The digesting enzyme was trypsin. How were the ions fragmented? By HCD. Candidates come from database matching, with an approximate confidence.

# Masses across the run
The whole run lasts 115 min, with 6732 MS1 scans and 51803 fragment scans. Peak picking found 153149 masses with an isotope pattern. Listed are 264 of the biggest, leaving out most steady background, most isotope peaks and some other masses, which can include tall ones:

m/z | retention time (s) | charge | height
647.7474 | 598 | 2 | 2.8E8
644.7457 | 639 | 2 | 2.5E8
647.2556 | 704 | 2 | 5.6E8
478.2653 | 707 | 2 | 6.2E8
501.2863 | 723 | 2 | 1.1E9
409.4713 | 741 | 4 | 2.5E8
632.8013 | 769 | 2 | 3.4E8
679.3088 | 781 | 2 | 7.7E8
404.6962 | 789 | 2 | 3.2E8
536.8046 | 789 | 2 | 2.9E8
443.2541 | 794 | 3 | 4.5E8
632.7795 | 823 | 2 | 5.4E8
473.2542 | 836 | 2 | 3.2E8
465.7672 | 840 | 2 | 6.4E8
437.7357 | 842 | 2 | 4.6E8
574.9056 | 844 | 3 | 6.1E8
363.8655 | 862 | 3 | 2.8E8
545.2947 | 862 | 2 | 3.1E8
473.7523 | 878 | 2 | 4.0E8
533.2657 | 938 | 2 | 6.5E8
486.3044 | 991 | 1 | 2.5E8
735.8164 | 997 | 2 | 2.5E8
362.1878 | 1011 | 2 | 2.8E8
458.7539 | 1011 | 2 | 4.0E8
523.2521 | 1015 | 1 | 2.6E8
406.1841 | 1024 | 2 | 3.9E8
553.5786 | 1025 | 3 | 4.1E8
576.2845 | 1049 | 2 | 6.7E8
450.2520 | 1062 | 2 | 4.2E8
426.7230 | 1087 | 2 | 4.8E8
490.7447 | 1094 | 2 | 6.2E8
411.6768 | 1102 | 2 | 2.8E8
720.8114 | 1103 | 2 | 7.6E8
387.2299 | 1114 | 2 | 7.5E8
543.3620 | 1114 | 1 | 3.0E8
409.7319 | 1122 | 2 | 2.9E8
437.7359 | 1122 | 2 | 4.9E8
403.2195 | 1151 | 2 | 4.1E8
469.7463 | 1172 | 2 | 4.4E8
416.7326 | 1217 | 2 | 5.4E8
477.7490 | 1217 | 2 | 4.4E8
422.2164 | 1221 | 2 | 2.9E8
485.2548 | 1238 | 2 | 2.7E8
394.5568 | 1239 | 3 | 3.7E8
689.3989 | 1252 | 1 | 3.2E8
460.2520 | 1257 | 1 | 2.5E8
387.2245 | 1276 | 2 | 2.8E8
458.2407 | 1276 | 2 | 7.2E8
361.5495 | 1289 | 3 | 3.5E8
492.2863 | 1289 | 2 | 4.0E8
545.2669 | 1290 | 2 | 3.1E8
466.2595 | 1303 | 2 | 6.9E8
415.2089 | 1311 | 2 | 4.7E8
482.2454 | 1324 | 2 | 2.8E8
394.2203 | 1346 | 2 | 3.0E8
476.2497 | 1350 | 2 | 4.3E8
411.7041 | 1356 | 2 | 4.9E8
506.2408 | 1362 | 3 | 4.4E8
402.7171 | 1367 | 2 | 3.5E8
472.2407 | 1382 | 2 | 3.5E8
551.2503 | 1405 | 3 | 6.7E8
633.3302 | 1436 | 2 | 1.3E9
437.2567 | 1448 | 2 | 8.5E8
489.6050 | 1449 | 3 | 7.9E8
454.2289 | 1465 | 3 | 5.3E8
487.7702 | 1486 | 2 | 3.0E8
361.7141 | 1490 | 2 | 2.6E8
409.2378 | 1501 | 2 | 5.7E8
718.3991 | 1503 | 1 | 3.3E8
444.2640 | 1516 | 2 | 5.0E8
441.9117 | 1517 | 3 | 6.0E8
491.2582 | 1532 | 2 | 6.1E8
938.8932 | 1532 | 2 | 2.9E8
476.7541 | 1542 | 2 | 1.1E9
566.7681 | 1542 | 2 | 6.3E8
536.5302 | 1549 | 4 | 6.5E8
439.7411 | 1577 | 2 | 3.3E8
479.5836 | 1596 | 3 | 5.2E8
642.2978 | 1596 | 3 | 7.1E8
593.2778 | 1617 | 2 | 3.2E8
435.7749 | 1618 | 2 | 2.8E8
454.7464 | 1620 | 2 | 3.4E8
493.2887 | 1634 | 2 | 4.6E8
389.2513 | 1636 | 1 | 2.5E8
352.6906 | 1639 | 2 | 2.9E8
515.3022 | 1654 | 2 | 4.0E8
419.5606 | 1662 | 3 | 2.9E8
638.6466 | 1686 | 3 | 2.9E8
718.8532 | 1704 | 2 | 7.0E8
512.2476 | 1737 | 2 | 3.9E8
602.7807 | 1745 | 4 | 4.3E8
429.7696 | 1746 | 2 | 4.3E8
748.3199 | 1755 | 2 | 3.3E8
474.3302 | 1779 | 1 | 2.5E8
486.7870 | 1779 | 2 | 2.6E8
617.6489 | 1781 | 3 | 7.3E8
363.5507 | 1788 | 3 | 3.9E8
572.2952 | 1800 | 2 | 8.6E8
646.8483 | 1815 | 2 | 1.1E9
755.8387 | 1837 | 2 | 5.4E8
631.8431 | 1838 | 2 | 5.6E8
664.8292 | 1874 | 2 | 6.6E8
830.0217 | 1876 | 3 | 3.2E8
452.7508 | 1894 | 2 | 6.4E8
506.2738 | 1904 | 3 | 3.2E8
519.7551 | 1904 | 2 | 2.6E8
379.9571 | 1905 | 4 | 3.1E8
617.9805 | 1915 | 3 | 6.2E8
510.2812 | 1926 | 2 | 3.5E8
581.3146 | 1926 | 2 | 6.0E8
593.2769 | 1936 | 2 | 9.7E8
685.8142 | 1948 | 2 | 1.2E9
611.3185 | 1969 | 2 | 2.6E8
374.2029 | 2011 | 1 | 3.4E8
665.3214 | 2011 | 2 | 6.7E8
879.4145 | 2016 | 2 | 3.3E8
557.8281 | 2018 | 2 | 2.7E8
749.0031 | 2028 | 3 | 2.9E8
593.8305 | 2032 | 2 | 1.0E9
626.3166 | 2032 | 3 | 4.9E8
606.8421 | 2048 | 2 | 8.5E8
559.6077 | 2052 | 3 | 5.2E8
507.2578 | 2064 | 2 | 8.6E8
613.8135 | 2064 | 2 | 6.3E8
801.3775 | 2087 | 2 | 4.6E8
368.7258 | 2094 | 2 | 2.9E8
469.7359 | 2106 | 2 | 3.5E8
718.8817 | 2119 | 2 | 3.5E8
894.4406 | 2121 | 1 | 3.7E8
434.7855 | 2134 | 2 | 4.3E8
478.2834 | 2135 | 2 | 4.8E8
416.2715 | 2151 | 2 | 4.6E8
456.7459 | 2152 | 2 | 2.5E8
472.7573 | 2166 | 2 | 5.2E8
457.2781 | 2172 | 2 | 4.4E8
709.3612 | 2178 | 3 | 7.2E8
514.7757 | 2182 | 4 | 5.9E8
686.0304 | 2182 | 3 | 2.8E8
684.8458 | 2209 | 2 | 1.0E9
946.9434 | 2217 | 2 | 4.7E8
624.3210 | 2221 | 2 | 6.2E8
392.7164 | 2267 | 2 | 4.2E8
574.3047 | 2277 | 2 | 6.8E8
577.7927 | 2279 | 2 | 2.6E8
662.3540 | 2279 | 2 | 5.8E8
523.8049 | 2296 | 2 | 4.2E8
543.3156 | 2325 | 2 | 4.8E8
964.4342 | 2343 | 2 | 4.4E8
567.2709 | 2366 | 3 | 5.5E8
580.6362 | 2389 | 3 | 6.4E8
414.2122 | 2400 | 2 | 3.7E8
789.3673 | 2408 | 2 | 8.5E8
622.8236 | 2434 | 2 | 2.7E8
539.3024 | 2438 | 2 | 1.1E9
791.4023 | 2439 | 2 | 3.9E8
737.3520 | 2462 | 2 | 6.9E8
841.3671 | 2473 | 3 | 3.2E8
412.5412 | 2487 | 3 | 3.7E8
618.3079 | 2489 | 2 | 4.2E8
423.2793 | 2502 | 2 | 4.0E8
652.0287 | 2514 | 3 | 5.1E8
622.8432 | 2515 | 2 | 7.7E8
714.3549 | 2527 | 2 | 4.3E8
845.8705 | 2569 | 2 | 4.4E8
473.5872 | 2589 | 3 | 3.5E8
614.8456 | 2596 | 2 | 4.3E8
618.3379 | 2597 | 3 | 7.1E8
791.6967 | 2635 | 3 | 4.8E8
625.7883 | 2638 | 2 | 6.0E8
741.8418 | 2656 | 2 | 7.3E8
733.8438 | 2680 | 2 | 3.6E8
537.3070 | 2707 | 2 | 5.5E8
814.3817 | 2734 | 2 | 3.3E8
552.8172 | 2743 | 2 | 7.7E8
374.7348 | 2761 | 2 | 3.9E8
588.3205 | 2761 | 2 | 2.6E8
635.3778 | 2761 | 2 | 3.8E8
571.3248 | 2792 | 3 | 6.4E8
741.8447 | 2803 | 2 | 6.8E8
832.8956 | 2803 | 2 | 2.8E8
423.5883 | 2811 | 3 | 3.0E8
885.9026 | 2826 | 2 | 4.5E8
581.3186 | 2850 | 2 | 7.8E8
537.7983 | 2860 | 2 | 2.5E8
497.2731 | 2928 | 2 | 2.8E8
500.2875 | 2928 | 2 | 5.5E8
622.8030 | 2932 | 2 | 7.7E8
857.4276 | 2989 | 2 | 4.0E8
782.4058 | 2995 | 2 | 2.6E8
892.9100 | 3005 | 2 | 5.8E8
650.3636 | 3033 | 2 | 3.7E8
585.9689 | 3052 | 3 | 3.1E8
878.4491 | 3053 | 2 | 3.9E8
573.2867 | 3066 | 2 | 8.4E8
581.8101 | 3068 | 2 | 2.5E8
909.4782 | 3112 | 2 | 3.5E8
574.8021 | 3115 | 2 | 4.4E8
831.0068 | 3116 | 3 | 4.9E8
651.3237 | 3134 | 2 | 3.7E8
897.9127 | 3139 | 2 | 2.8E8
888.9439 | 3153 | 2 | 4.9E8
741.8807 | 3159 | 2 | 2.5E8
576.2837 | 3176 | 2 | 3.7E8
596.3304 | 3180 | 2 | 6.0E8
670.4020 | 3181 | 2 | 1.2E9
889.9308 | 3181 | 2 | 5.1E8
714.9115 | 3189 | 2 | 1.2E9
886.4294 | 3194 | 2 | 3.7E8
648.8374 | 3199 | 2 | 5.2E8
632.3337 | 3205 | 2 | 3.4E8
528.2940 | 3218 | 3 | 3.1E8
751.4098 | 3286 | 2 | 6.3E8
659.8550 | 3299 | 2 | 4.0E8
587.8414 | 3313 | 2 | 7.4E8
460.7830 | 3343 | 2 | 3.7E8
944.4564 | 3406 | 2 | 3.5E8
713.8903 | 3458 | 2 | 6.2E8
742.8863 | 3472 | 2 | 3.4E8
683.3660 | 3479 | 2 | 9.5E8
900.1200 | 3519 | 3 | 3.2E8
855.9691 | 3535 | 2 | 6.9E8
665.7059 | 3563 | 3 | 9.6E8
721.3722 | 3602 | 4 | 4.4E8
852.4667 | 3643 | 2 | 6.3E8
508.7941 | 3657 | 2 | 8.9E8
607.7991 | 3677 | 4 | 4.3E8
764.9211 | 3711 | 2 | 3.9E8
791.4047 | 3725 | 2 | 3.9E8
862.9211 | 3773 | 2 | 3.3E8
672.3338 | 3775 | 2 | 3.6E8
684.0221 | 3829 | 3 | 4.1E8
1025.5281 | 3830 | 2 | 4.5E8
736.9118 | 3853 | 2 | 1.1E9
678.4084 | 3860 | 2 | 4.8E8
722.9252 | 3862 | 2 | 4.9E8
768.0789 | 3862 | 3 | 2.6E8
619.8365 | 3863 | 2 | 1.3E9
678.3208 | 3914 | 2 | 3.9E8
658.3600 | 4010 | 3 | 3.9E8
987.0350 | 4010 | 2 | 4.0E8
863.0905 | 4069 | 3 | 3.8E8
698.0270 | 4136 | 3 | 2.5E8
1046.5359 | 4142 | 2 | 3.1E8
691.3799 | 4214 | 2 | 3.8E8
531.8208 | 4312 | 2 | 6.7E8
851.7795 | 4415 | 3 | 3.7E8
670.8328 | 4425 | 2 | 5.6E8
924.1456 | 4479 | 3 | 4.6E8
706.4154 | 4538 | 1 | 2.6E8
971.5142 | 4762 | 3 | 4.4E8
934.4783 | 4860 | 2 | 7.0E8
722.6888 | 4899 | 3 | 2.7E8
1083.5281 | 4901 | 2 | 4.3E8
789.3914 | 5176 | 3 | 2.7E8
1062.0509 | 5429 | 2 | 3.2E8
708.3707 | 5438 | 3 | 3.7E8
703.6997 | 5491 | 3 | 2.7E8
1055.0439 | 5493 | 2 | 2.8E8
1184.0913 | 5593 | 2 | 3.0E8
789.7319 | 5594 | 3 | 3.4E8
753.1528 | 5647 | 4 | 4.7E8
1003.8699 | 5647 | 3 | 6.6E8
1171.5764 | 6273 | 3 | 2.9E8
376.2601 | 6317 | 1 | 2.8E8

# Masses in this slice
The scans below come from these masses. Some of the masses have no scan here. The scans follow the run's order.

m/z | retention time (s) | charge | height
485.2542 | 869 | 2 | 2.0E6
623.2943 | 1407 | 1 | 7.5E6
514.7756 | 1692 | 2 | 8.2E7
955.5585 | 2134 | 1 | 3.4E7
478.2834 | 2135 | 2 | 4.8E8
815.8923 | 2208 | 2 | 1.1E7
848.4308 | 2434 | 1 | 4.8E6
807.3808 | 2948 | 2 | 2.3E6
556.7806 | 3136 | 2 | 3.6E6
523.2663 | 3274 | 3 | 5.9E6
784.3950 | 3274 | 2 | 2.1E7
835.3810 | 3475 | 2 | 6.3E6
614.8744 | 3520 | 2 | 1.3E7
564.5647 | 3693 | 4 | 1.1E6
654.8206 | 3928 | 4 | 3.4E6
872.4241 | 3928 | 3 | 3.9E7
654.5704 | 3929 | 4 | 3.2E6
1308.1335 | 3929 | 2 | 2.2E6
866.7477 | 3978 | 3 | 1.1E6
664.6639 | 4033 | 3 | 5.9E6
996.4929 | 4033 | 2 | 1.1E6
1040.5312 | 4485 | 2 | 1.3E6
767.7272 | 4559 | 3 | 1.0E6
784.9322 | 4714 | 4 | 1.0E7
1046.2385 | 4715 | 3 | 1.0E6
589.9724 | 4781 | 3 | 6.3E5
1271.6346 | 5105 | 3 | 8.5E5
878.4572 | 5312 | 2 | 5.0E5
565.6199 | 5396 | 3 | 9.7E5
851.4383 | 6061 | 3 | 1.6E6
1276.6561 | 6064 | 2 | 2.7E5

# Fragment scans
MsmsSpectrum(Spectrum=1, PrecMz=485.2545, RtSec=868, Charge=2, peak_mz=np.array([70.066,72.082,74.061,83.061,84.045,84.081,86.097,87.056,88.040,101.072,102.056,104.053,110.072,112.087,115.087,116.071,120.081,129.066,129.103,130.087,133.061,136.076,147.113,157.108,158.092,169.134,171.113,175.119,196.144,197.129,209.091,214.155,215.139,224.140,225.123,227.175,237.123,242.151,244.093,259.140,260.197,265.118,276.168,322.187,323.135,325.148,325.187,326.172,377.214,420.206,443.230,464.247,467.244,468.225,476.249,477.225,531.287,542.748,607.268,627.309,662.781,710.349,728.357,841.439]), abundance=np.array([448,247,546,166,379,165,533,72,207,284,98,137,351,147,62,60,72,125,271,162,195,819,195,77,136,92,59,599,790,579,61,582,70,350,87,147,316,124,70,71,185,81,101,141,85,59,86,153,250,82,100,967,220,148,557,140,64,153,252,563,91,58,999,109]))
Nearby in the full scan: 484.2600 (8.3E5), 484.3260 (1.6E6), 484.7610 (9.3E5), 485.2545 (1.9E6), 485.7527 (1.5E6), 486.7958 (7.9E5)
Proposed peptide: QLTYSTTR
Est. probability: 99%
Annotation:
y6 728.357
y4 464.247
imm. Y 136.076
y1 175.119
a2 214.155
internal LT-H2O 197.129
y5 627.309
parent-H2O++ 476.249
imm. T 74.061
imm. L/I 86.097
imm. Q-NH3 84.045
b2-H2O 224.140
internal TY-CO 237.123
a1 101.072
y3 377.214
b3-NH3 326.172
imm. R-NH3 112.087
y1-NH3 158.092
b2 242.151
y7 841.439
y2 276.168
b2-NH3 225.123
b3-H2O 325.187
internal TY 265.118
y1-H2O 157.108
y2-NH3 259.140
internal LT 215.139
y6-H2O 710.349

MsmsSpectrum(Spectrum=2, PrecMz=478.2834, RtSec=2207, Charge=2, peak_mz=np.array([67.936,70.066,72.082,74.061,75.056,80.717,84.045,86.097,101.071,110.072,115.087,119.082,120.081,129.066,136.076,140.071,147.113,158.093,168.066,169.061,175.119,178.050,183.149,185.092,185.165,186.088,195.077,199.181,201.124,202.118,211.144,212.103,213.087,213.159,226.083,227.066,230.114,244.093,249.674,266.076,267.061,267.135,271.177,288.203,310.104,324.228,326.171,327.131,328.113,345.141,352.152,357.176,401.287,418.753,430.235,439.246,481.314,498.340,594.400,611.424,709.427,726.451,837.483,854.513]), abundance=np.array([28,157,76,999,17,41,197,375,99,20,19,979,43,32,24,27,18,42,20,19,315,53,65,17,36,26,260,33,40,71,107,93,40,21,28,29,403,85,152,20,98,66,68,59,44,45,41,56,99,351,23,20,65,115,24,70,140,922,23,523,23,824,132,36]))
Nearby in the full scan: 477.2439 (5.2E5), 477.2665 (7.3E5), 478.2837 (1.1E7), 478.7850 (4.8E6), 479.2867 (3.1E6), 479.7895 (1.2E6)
Proposed peptide: TQDLPLIR
Est. probability: 99%
Annotation:
a1 74.061
y4 498.340
y6 726.451
y5 611.424
b2 230.114
imm. L/I 86.097
b3 345.141
y1 175.119
imm. Q-NH3 84.045
imm. P 70.066
y4++ 249.674
y4-NH3 481.314
y7-NH3 837.483
y7-H2O++ 418.753
internal LP 211.144
b3-NH3 328.113
imm. Q 101.071
b2-H2O 212.103
internal QD 244.093
a2 202.118
y2-NH3 271.177
internal LP-CO 183.149
y3 401.287
y2 288.203
b3-H2O 327.131
internal LPL 324.228
y1-NH3 158.093
internal DLP 326.171
b2-NH3 213.087
y7 854.513
y5-NH3 594.400
y6-NH3 709.427
internal QDL 357.176

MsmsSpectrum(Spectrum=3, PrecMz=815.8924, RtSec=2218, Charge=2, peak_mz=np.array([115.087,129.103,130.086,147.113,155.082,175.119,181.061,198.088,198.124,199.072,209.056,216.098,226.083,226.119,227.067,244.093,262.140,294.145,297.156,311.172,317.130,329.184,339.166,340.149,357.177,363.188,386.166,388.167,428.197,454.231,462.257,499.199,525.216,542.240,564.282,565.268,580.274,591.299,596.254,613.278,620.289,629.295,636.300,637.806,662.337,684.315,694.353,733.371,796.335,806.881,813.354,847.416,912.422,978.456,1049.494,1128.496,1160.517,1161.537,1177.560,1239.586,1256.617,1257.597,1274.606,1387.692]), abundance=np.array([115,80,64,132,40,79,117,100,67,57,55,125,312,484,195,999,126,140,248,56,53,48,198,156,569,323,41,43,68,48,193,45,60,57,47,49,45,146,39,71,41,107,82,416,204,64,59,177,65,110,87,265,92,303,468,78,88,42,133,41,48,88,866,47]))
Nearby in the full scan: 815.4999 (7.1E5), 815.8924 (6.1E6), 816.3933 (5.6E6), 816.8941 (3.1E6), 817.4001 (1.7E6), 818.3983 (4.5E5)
Proposed peptide: QDLPQAMNAAEVTDK
Est. probability: 99%
Annotation:
b2 244.093
y12 1274.606
b3 357.177
internal PQ 226.119
y10 1049.494
y12++ 637.806
y3 363.188
b2-H2O 226.083
y9 978.456
y8 847.416
internal PQA 297.156
y6 662.337
b3-H2O 339.166
b2-NH3 227.067
y4 462.257
y7 733.371
b3-NH3 340.149
y5 591.299
y11 1177.560
y1 147.113
y2 262.140
a2 216.098
parent-H2O++ 806.881
y12-NH3++ 629.295
y11-NH3 1160.517
b6-NH3 636.300
y1-H2O 129.103
internal PQAMNA 613.278
internal PQAM 428.197
internal PQ-CO 198.124
y1-NH3 130.086
y13++ 694.353
internal PQAMN 542.240
internal AMN 317.130
b5-NH3 565.268
a3 329.184
b4 454.231
y13 1387.692
b5-H2O 564.282
y11-H2O++ 580.274
internal AMNA 388.167
internal NAAE 386.166

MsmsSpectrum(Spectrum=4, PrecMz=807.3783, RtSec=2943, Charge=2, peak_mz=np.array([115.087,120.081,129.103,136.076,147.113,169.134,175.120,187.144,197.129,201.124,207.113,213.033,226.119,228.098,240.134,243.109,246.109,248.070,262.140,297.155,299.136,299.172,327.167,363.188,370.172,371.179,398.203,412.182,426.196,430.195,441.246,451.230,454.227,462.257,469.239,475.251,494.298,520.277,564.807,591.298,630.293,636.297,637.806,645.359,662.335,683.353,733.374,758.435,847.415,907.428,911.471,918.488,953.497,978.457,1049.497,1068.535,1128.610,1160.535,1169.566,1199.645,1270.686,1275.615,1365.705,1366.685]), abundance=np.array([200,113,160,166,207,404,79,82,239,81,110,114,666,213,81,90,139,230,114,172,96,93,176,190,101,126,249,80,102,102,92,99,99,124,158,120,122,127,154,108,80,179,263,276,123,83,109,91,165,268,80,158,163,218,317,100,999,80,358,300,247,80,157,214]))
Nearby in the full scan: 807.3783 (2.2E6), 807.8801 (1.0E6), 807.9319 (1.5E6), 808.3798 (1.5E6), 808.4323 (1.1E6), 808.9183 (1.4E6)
Compared with scan 3, this peptide measures about 17.03 Da lighter. Recurring here: that scan's y4, y5, y6, y7, y8, y9, y10 and y12++.
Proposed peptide: [Gln->pyro-Glu]-QDLPQAMNAAEVTDK
Est. probability: 99%
Annotation:
y10 1049.497
y12++ 637.806
y9 978.457
y1 147.113
y3 363.188
b6 636.297
y8 847.415
y1-H2O 129.103
y4 462.257
y6 662.335
y2 262.140
y7 733.374
y5 591.298
y11-NH3 1160.535

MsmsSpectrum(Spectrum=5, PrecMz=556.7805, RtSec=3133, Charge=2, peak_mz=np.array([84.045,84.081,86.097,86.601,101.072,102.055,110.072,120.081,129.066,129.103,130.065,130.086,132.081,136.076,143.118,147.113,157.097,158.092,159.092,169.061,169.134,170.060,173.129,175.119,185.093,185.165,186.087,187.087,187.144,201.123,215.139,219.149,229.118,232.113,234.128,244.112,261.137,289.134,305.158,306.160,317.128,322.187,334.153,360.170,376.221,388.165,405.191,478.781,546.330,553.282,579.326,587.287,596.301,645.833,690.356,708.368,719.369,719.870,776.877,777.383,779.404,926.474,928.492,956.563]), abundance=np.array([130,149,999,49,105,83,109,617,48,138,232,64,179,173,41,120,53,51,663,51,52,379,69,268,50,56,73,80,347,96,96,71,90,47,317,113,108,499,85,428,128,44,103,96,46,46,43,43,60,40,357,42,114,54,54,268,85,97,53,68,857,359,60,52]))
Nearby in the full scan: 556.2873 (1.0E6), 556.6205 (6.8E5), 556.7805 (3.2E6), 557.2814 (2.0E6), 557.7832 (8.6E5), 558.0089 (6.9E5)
Proposed peptide: WFAEGTVFR
Est. probability: 99%
Annotation:
y7 779.404
imm. W 159.092
imm. F 120.081
a2 306.160
y8 926.474
y5 579.326
y1 175.119
y6 708.368
imm. E-H2O 84.045
b2 334.153
y2-NH3 305.158
imm. E 102.055
y6-H2O 690.356
y1-NH3 158.092
y2 322.187
b3 405.191

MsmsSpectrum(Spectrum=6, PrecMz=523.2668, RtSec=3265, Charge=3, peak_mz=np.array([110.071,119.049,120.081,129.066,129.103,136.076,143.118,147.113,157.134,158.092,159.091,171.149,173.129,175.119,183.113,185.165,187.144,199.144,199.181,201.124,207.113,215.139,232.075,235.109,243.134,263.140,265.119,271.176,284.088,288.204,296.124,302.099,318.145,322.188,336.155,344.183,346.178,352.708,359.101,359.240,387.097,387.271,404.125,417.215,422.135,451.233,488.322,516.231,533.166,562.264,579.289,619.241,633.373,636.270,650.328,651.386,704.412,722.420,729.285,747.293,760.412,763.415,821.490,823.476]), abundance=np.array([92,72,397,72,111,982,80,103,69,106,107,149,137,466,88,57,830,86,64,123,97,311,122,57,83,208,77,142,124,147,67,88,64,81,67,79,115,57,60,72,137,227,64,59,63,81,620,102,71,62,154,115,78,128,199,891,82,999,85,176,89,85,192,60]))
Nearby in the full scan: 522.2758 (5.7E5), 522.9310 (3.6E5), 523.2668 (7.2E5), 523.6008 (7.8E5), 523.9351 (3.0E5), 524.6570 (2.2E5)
Proposed peptide: TLEGDCQVAYTVIR
Est. probability: 99%
Annotation:
y6 722.420
imm. Y 136.076
y5 651.386
a2 187.144
y4 488.322
y1 175.119
b2 215.139
y3 387.271
y7 821.490
b7 747.293
y2 288.204
y2-NH3 271.176
internal TV-CO 173.129
internal EGD-H2O 284.088
internal TV 201.124
internal CQ 232.075
b6 619.241
y1-NH3 158.092
b5 516.231
internal AY-CO 207.113
internal TV-H2O 183.113
internal EGD 302.099
b7-H2O 729.285
internal LE 243.134
y6-H2O 704.412
b3 344.183
y5-H2O 633.373
internal YT 265.119
internal AYT 336.155
internal GDCQ 404.125
internal AYT-H2O 318.145
internal AY 235.109
y6-H2O++ 352.708

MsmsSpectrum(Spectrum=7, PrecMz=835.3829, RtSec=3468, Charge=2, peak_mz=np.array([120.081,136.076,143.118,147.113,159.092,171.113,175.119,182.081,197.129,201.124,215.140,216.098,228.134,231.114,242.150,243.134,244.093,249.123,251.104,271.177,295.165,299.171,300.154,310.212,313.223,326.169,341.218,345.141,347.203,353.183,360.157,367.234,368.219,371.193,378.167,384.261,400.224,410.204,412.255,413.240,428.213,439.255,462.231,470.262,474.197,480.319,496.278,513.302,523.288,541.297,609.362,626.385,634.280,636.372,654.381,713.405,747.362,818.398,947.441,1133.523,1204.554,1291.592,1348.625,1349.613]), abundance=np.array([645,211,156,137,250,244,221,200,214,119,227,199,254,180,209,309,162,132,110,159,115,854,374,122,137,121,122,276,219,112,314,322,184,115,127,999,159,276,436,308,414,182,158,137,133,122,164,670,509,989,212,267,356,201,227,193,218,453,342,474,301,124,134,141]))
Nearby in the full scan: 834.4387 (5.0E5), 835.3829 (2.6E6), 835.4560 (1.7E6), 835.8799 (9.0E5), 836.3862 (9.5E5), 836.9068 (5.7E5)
Proposed peptide: SSFGSAWEALGDDATR
Est. probability: 90%
Annotation:
imm. F 120.081
y10 1133.523
y8 818.398
y6 634.280
y9 947.441
y11 1204.554
imm. W 159.092
y1 175.119
y3 347.203
y7 747.362
internal ALG 242.150
internal GSA 216.098
y4 462.231
y13 1348.625
internal SAWE 474.197
y12 1291.592
internal EALG 371.193

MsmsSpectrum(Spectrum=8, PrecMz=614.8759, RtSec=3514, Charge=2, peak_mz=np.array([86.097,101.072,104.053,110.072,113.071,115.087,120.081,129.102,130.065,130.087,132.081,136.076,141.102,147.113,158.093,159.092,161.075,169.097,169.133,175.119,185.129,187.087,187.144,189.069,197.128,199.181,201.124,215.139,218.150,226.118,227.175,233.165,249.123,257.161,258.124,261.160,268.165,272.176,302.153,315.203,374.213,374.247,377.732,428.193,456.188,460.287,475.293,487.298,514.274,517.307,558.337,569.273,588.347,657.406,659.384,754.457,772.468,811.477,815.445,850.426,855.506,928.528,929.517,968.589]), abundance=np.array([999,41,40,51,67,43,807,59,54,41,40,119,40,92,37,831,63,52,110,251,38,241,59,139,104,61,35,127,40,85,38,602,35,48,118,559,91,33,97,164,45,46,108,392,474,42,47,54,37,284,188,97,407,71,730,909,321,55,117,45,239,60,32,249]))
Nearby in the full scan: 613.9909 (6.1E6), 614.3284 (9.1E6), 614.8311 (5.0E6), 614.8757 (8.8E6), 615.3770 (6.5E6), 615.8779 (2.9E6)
Proposed peptide: FLLTPVAIAAGR
Est. probability: 99%
Annotation:
imm. L/I 86.097
y8 754.457
imm. F 120.081
a2 233.165
b2 261.160
y1 175.119
y10 968.589
y9 855.506
y6 558.337
internal LT 215.139
internal PV-CO 169.133
y8++ 377.732
internal PV 197.128
internal PVA 268.165
y7 657.406
internal LL-CO 199.181
internal LT-CO 187.144
y5 487.298
b4 475.293
b3 374.247
y4 374.213
internal LL 227.175
internal AI 185.129
y1-NH3 158.093

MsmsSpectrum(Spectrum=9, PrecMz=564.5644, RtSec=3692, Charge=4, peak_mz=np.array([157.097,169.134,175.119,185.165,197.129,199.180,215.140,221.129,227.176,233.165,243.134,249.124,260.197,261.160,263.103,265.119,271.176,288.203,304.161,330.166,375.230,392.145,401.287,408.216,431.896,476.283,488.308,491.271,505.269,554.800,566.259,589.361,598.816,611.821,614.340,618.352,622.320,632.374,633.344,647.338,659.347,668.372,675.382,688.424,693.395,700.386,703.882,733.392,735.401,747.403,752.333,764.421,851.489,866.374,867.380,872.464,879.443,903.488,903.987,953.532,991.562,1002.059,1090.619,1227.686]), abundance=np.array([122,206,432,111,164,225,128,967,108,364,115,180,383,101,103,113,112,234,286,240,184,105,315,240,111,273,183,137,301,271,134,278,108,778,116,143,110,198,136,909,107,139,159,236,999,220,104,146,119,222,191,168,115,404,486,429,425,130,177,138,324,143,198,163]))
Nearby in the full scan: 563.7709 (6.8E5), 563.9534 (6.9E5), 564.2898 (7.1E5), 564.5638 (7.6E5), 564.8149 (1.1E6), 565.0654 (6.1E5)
Proposed peptide: GVPPVVDNIHHVNAIEYLLR
Est. probability: 90%
Annotation:
y5 693.395
y1 175.119
y8 991.562
y3 401.287
y2 288.203
y18+++ 700.386
y9 1090.619
y15++ 13C 903.987
y10 1227.686
y5-H2O 675.382
y15++ 903.488
b2 157.097
y10++ 614.340
y2-NH3 271.176
internal PPVVDN 622.320

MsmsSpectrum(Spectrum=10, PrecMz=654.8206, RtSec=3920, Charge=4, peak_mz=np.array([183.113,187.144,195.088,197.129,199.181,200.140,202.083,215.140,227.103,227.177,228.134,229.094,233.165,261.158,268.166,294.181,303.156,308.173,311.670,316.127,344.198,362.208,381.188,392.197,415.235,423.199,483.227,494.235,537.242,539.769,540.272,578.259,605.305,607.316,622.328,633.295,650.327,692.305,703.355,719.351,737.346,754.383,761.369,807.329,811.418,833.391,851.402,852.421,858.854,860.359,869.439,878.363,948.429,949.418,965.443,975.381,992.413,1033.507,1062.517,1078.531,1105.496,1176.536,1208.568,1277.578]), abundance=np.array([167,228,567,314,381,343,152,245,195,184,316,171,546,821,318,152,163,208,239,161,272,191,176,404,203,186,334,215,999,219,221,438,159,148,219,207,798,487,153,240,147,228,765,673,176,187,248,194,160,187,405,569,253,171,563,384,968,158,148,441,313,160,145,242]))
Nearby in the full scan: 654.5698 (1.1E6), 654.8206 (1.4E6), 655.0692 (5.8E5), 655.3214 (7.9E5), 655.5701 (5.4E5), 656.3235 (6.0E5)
Proposed peptide: GHLDNISNNLFLTAINADNGEMNK isolated at M+1
Est. probability: 99%
Annotation:
b5 537.242
y9 992.413
y2 261.158
b6 650.327
y7 807.329
y8 878.363
b2 195.088
b9 965.443
y6 692.305
b10 1078.531
y5 578.259
y3 392.197
y9-NH3 975.381
internal NI-CO 200.140
b9++ 483.227
internal NI 228.134
internal LT-H2O 197.129
y10 1105.496
internal FLT-H2O 344.198
b9-NH3 948.429
b8 851.402
internal LT 215.140
y12 1277.578
b7-H2O 719.351
internal LT-CO 187.144
b10++ 13C 540.272
a6 622.328
b10++ 539.769
b3 308.173
b6-NH3 633.295
internal FLT 362.208
b8-H2O 833.391
y8-H2O 860.359
b4 423.199
internal NN 229.094
internal SNN 316.127
y11 1176.536
internal SN 202.083
b11-NH3 1208.568

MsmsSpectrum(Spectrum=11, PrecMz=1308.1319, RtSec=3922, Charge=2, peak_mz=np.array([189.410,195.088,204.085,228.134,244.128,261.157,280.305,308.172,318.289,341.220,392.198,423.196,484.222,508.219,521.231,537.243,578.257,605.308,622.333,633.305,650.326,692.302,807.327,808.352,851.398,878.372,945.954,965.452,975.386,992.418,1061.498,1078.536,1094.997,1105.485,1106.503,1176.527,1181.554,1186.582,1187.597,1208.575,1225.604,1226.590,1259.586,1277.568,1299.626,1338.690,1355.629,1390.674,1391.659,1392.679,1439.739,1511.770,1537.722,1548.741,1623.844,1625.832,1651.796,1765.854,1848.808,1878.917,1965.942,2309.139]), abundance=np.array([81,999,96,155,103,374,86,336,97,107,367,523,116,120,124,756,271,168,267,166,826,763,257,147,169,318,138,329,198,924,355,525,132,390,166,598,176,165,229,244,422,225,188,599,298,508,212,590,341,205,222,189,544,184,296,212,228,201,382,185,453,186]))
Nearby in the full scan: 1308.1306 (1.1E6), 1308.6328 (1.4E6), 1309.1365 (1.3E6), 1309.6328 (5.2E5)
Proposed peptide: GHLDNISNNLFLTAINADNGEMNK
Est. probability: 99%
Annotation:
b2 195.088
y9 992.418
b6 650.326
y6 692.302
b5 537.243
y12 1277.568
y11 1176.527
y13 1390.674
y14 1537.722
b10 1078.536
b4 423.196
b12 1338.690
y18 1965.942
b11 1225.604
y10 1105.485
y2 261.157
y3 392.198
b10-NH3 1061.498
b3 308.172
b9 965.452
y8 878.372
parent-NH3++ 1299.626
b15 1623.844
y5 578.257
a6 622.333
y7 807.327
b11-NH3 1208.575
b13 1439.739
y9-NH3 975.386
y12-H2O 1259.586
y17 1878.917
b8 851.398
b6-NH3 633.305
internal NI 228.134
y4 521.231
y2-NH3 244.128

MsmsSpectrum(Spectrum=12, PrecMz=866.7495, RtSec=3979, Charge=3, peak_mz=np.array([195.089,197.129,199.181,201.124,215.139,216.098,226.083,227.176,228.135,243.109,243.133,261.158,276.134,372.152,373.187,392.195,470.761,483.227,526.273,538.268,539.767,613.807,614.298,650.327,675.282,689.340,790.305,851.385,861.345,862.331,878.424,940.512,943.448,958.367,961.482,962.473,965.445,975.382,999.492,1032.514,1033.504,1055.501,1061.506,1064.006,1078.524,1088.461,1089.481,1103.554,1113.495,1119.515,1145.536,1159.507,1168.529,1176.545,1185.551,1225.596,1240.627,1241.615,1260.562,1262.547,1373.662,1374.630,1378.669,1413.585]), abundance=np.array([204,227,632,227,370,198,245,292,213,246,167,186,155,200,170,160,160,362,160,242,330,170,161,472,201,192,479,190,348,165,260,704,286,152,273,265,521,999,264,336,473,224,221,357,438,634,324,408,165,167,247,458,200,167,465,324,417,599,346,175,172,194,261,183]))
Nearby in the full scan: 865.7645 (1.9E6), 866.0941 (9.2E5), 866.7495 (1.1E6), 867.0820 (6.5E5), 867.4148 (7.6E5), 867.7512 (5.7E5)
Relative to scan 11, the neutral mass is about 17.02 Da lighter. The peaks in common include scan 11's b2, b6, b8, b9, b10, b11, y2 and y3. Shifted by that mass: that scan's y6 to 675.282, y7 to 790.305, y8 to 861.345, y9 to 975.382, y10 to 1088.461.
Proposed peptide: GHLDNISNNLFLTAINADN[Ammonia-loss]GEMNK
Est. probability: 70%
Annotation:
y9 975.382
y10 1088.461
b9 965.445
y7 790.305
b6 650.327
y11 1159.507
b10 1078.524
b9++ 483.227
y8 861.345
y12 1260.562
b10++ 539.767
b11 1225.596
b18++ 962.473
b10-NH3 1061.506
b2 195.089
y6 675.282
b8 851.385
y2 261.158
y13 1373.662
y3 392.195
y9-NH3 958.367

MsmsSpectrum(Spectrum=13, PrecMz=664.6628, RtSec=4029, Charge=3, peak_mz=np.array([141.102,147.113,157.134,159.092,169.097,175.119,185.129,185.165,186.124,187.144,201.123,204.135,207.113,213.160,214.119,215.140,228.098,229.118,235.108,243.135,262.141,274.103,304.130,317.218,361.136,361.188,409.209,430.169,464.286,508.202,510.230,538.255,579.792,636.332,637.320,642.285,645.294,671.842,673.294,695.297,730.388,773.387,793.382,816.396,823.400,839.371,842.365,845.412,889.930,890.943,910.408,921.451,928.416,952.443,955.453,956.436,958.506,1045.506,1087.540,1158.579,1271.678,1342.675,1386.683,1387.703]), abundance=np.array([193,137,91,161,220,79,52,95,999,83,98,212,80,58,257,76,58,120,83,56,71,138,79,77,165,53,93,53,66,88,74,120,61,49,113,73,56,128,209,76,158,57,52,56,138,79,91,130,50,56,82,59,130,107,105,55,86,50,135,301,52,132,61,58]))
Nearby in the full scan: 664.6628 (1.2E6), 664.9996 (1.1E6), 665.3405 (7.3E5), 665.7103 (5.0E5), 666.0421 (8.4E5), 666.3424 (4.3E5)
Proposed peptide: NVFSSADIAEIDHEFIGK
Est. probability: 99%
Annotation:
a2 186.124
y10 1158.579
b2 214.119
y2 204.135
internal SSAD 361.136
y6 730.388
internal SAD 274.103
y1 147.113
y9 1087.540
y7 845.412
internal DI 229.118
internal DI-CO 201.123
internal IA-CO 157.134
y8 958.506
internal FS 235.108
internal FS-CO 207.113
y3 317.218
internal EI-CO 215.140
y4 464.286
y10++ 579.792
y12 1386.683
internal EI 243.135
y15++ 816.396
b3 361.188
y11 1271.678
internal IA 185.129
y16++ 889.930
y11++ 636.332

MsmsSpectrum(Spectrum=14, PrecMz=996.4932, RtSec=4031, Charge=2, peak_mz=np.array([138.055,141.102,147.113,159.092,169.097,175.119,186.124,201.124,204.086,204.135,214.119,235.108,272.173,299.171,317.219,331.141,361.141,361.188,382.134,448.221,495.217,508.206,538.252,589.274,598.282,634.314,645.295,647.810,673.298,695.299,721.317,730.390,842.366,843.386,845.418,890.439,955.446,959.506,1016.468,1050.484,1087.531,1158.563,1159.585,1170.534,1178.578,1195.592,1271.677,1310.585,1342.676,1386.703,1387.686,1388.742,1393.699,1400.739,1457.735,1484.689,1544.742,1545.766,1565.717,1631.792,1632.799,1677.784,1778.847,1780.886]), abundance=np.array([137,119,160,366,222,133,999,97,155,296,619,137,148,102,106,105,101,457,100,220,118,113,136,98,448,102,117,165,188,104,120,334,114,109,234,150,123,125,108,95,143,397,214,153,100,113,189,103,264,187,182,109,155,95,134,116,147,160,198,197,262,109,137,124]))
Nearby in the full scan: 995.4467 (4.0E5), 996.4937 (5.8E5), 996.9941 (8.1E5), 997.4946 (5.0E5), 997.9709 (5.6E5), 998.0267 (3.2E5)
The same neutral mass as scan 13, at another charge and at about the same time. Recurring here: that scan's y2, y3, y6, y7, y9, y10, y11 and y12.
Proposed peptide: NVFSSADIAEIDHEFIGK
Est. probability: 99%
Annotation:
a2 186.124
b2 214.119
b3 361.188
y10 1158.563
y6 730.390
y2 204.135
y15 13C 1632.799
y7 845.418
b4 448.221
y15 1631.792
y11 1271.677
y12 1386.703
y1 147.113
y14 1544.742
y9 1087.531
internal FS 235.108
y16 1778.847
y13 1457.735
b7 721.317
internal EIDH 495.217
b10-H2O 1016.468
y3 317.219
internal DHE 382.134

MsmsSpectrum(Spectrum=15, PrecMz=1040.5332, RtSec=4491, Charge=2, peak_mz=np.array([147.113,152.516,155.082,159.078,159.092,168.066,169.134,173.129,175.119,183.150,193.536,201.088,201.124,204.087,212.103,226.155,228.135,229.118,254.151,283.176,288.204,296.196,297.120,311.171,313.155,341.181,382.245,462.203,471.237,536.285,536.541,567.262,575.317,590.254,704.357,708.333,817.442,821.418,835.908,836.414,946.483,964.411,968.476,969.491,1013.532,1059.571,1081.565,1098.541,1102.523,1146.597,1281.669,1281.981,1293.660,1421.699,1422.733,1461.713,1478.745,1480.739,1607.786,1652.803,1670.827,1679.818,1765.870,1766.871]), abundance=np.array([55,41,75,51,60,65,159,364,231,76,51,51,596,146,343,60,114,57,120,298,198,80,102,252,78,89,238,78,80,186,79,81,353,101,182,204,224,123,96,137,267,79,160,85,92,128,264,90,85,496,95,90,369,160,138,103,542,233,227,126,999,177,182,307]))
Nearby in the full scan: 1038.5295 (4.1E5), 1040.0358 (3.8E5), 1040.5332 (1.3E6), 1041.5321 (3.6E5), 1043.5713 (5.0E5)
Proposed peptide: VGGPVPNTNYLFLGDFVDR
Est. probability: 99%
Annotation:
y14 1670.827
internal GGP 212.103
a4 283.176
y9 1081.565
b4 311.171
y1 175.119
y6 708.333
y4 536.285
y8 968.476
b9 836.414
y14-H2O 1652.803
y7 821.418
internal GPV 254.151
internal PNTNY 590.254
y14++ 835.908

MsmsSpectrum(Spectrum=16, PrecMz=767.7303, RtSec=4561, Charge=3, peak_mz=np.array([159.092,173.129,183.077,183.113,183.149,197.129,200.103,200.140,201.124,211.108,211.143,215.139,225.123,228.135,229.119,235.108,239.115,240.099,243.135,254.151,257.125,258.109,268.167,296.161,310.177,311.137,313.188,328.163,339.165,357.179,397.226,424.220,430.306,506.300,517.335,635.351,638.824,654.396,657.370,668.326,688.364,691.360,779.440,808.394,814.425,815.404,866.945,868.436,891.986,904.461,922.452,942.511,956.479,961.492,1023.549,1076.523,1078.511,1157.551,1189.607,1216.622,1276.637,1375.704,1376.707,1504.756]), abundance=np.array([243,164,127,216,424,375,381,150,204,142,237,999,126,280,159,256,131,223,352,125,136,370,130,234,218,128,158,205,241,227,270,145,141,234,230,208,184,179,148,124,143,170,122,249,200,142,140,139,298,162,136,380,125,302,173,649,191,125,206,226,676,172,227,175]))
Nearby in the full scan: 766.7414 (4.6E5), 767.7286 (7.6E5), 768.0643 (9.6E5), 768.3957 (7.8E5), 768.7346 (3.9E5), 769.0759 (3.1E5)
Proposed peptide: ELAQQVQEVSIDFC[Carbamidomethyl]HSLGLK
Est. probability: 90%
Annotation:
a2 215.139
y11 1276.637
y9 1076.523
b2 243.135
y8 961.492
y14-NH3++ 808.394
internal VQE-H2O 339.165
b3-H2O 296.161
y5 517.335
internal VQE 357.179
y12 13C 1376.707
y10 1189.607
internal AQQ 328.163
y7 814.425
y11++ 638.824
y6 654.396
y13 1504.756
y12 1375.704
internal LAQ 313.188
b4-H2O 424.220
y12++ 688.364
y4 430.306
b2-H2O 225.123

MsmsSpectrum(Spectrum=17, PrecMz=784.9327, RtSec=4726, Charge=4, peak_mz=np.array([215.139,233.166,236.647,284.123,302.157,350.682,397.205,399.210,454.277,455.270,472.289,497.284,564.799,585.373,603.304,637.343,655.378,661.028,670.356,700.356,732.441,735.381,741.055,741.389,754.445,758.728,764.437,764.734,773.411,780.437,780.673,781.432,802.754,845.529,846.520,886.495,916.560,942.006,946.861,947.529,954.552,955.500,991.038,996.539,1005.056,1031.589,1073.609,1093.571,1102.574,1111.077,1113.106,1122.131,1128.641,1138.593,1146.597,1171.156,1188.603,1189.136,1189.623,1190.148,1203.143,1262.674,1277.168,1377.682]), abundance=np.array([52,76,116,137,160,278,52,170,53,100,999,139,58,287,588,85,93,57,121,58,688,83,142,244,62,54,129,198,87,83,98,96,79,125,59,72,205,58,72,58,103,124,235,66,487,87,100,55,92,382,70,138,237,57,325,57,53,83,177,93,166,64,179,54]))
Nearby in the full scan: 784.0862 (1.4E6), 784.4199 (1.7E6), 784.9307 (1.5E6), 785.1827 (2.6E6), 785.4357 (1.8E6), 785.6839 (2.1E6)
Proposed peptide: [Acetyl]-AWFRPPPPHTQLRPWVPDAIFIPISR
Est. probability: 99%
Annotation:
y4 472.289
y6 732.441
b4 603.304
b18++ 1111.077
b19++ 1146.597
y5 585.373
b5++ 350.682
b18+++ 13C 741.389
y10 1128.641
y8 916.560
b19+++ 764.734
b6++ 399.210
b20++ 1203.143
b4++ 302.157
b18+++ 741.055
y19++ 1122.131
internal PDA 284.123
y7 845.529
b15++ 955.500
b16+++ 670.356
y4++ 236.647
y16++ 954.552
y4-NH3 455.270
y18++ 1073.609
parent-NH3++++ 780.673
b18-NH3++ 1102.574
y9 1031.589
b15+++ 637.343
parent-H2O++++ 780.437
b16-NH3++ 996.539
b5 700.356
b9++ 564.799
y4-H2O 454.277

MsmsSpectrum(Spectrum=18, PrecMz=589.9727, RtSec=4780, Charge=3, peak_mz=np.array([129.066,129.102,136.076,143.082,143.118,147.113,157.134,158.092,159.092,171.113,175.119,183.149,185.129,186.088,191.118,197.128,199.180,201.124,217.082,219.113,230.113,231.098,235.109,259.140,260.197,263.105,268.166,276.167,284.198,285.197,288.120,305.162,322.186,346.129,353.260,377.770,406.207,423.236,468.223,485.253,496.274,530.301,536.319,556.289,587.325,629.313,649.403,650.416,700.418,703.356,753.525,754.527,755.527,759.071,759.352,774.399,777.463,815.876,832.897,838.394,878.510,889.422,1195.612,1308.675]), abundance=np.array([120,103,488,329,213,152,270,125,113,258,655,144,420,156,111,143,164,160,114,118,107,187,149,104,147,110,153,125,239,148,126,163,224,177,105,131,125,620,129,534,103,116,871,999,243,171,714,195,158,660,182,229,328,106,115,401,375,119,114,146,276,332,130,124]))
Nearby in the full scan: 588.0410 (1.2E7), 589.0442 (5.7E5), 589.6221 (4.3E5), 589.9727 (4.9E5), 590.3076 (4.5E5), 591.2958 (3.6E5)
Proposed peptide: AAESTLADMTQLIFTR
Est. probability: 99%
Annotation:
y4 536.319
y5 649.403
y1 175.119
y3 423.236
y6 777.463
b2 143.082
y7 878.510
y10 1195.612
internal AES 288.120
y2 276.167
y1-NH3 158.092
y3-NH3 406.207
b8 759.352
y2-NH3 259.140
y8-H2O++ 496.274

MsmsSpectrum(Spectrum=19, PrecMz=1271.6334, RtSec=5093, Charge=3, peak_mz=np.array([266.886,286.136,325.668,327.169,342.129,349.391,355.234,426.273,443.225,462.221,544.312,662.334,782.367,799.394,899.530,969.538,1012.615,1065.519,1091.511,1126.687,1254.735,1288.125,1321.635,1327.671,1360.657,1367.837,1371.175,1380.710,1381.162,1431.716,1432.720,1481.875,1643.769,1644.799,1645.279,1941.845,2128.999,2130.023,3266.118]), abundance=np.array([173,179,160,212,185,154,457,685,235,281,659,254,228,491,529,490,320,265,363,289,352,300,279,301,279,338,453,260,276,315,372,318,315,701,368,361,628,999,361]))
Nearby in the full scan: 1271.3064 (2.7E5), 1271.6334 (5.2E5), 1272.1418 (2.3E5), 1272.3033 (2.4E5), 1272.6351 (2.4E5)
Proposed peptide: LQLAVGGEAVNSVDDLTPEDLGWAGLVYEHSLGEEK isolated at M+2
Est. probability: 90%
Annotation:
b4 426.273
y19 2128.999
y7 799.394
b3 355.234
y25-H2O++ 1371.175
y13 13C 1432.720
y9 1091.511
y13 1431.716
y31++ 1643.769
y4 462.221
y12 1360.657
y6 662.334
y7-NH3 782.367
internal PED 342.129

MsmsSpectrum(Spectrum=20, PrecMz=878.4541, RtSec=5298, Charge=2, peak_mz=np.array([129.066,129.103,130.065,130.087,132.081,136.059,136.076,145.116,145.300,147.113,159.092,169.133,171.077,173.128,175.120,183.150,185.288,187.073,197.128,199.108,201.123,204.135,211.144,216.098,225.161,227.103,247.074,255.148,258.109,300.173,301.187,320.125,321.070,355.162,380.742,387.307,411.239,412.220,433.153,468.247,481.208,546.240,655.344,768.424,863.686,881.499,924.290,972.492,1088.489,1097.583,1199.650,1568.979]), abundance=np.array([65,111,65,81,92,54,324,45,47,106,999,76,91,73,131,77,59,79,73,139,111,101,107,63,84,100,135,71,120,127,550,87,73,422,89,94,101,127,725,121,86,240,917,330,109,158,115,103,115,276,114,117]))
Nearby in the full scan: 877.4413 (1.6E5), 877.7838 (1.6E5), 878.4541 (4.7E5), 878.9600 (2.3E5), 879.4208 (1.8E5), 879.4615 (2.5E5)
Proposed peptide: DMWLLDTILPEQPGK
Est. probability: 99%
Annotation:
imm. W 159.092
y6 655.344
b3 433.153
y3 301.187
internal PEQ 355.162
y7 768.424
y10 1097.583
b4 546.240
internal PE-CO 199.108
b2 247.074
y4-NH3 412.220
internal WL 300.173
internal LPEQ 468.247
internal EQ 258.109
y1-H2O 129.103
internal LP 211.144
y1 147.113
y2 204.135
internal PE 227.103
y1-NH3 130.087
internal LP-CO 183.150

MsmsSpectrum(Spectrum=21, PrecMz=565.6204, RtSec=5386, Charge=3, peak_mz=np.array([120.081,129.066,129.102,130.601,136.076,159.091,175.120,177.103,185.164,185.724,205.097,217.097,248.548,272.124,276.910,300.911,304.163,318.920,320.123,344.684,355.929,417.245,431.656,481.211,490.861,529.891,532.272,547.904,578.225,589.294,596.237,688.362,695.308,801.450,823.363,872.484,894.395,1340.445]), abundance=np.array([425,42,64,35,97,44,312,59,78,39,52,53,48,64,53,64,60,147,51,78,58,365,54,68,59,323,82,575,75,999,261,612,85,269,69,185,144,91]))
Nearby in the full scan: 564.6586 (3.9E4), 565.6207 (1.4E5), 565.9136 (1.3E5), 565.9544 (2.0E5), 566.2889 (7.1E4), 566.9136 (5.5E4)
Proposed peptide: FGFEDVQALVGDLER
Est. probability: 99%
Annotation:
y5 589.294
y6 688.362
imm. F 120.081
y3 417.245
y1 175.120
y7 801.450
b5 596.237
y8 872.484
b8 894.395
b6 695.308
y4 532.272
y6++ 344.684
b5-H2O 578.225
b7 823.363
b4 481.211
internal VGD 272.124
y2 304.163
a2 177.103
b2 205.097

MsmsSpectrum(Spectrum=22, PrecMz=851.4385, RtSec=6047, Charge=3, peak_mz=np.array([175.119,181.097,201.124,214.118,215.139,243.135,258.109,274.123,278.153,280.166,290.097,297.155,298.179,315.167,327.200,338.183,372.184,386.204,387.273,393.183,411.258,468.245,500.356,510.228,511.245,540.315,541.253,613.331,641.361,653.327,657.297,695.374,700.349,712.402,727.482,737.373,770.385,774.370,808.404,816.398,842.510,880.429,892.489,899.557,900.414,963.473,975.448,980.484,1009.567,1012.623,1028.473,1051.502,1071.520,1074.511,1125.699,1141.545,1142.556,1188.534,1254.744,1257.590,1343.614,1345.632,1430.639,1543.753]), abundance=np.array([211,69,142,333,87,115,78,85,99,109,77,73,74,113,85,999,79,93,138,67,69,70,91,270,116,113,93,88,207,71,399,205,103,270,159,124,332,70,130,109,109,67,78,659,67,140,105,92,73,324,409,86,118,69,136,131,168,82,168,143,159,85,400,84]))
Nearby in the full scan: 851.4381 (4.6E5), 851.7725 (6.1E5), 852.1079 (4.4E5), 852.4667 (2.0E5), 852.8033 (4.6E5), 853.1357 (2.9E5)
Proposed peptide: VNISNLAPTVISSDLEELFGDYR
Est. probability: 99%
Annotation:
y2 338.183
y8 1028.473
y12 1430.639
y5 657.297
b2 214.118
y6 770.385
y4 510.228
b7 712.402
y1 175.119
b6 641.361
b7-NH3 695.374
y9 13C 1142.556
y11 1343.614
internal IS 201.124
y9 1141.545
b5-NH3 511.245
internal LE 243.135
internal NIS 315.167
internal SNLA 386.204
internal LE-CO 215.139
b3 327.200
y13 1543.753
b9-H2O 892.489
internal SSD 290.097
internal NIS-H2O 297.155
b10 1009.567
internal PTVI 411.258

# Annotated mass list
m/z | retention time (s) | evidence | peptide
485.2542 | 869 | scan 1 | QLTYSTTR
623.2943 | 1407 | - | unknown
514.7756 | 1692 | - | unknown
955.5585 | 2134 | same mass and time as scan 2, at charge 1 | TQDLPLIR
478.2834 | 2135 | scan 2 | TQDLPLIR
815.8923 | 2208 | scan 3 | QDLPQAMNAAEVTDK
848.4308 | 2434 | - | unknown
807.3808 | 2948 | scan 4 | [Gln->pyro-Glu]-QDLPQAMNAAEVTDK
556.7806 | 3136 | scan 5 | WFAEGTVFR
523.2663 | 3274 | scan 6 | TLEGDCQVAYTVIR
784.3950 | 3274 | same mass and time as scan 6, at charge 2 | TLEGDCQVAYTVIR
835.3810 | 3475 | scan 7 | SSFGSAWEALGDDATR
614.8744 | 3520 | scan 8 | FLLTPVAIAAGR
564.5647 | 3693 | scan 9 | GVPPVVDNIHHVNAIEYLLR
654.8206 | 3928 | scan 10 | GHLDNISNNLFLTAINADNGEMNK isolated at M+1
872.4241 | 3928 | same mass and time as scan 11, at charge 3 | GHLDNISNNLFLTAINADNGEMNK
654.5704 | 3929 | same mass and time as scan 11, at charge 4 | GHLDNISNNLFLTAINADNGEMNK
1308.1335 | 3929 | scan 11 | GHLDNISNNLFLTAINADNGEMNK
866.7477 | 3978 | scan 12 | GHLDNISNNLFLTAINADN[Ammonia-loss]GEMNK (uncertain)
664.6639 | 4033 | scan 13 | NVFSSADIAEIDHEFIGK
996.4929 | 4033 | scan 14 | NVFSSADIAEIDHEFIGK
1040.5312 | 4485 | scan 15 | VGGPVPNTNYLFLGDFVDR
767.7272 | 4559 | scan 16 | ELAQQVQEVSIDFC[Carbamidomethyl]HSLGLK
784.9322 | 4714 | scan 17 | [Acetyl]-AWFRPPPPHTQLRPWVPDAIFIPISR
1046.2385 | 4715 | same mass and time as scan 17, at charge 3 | [Acetyl]-AWFRPPPPHTQLRPWVPDAIFIPISR
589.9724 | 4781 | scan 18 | AAESTLADMTQLIFTR
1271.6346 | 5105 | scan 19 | LQLAVGGEAVNSVDDLTPEDLGWAGLVYEHSLGEEK isolated at M+2
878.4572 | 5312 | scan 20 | DMWLLDTILPEQPGK
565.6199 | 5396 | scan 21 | FGFEDVQALVGDLER
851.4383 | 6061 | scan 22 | VNISNLAPTVISSDLEELFGDYR
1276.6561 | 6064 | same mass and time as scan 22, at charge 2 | VNISNLAPTVISSDLEELFGDYR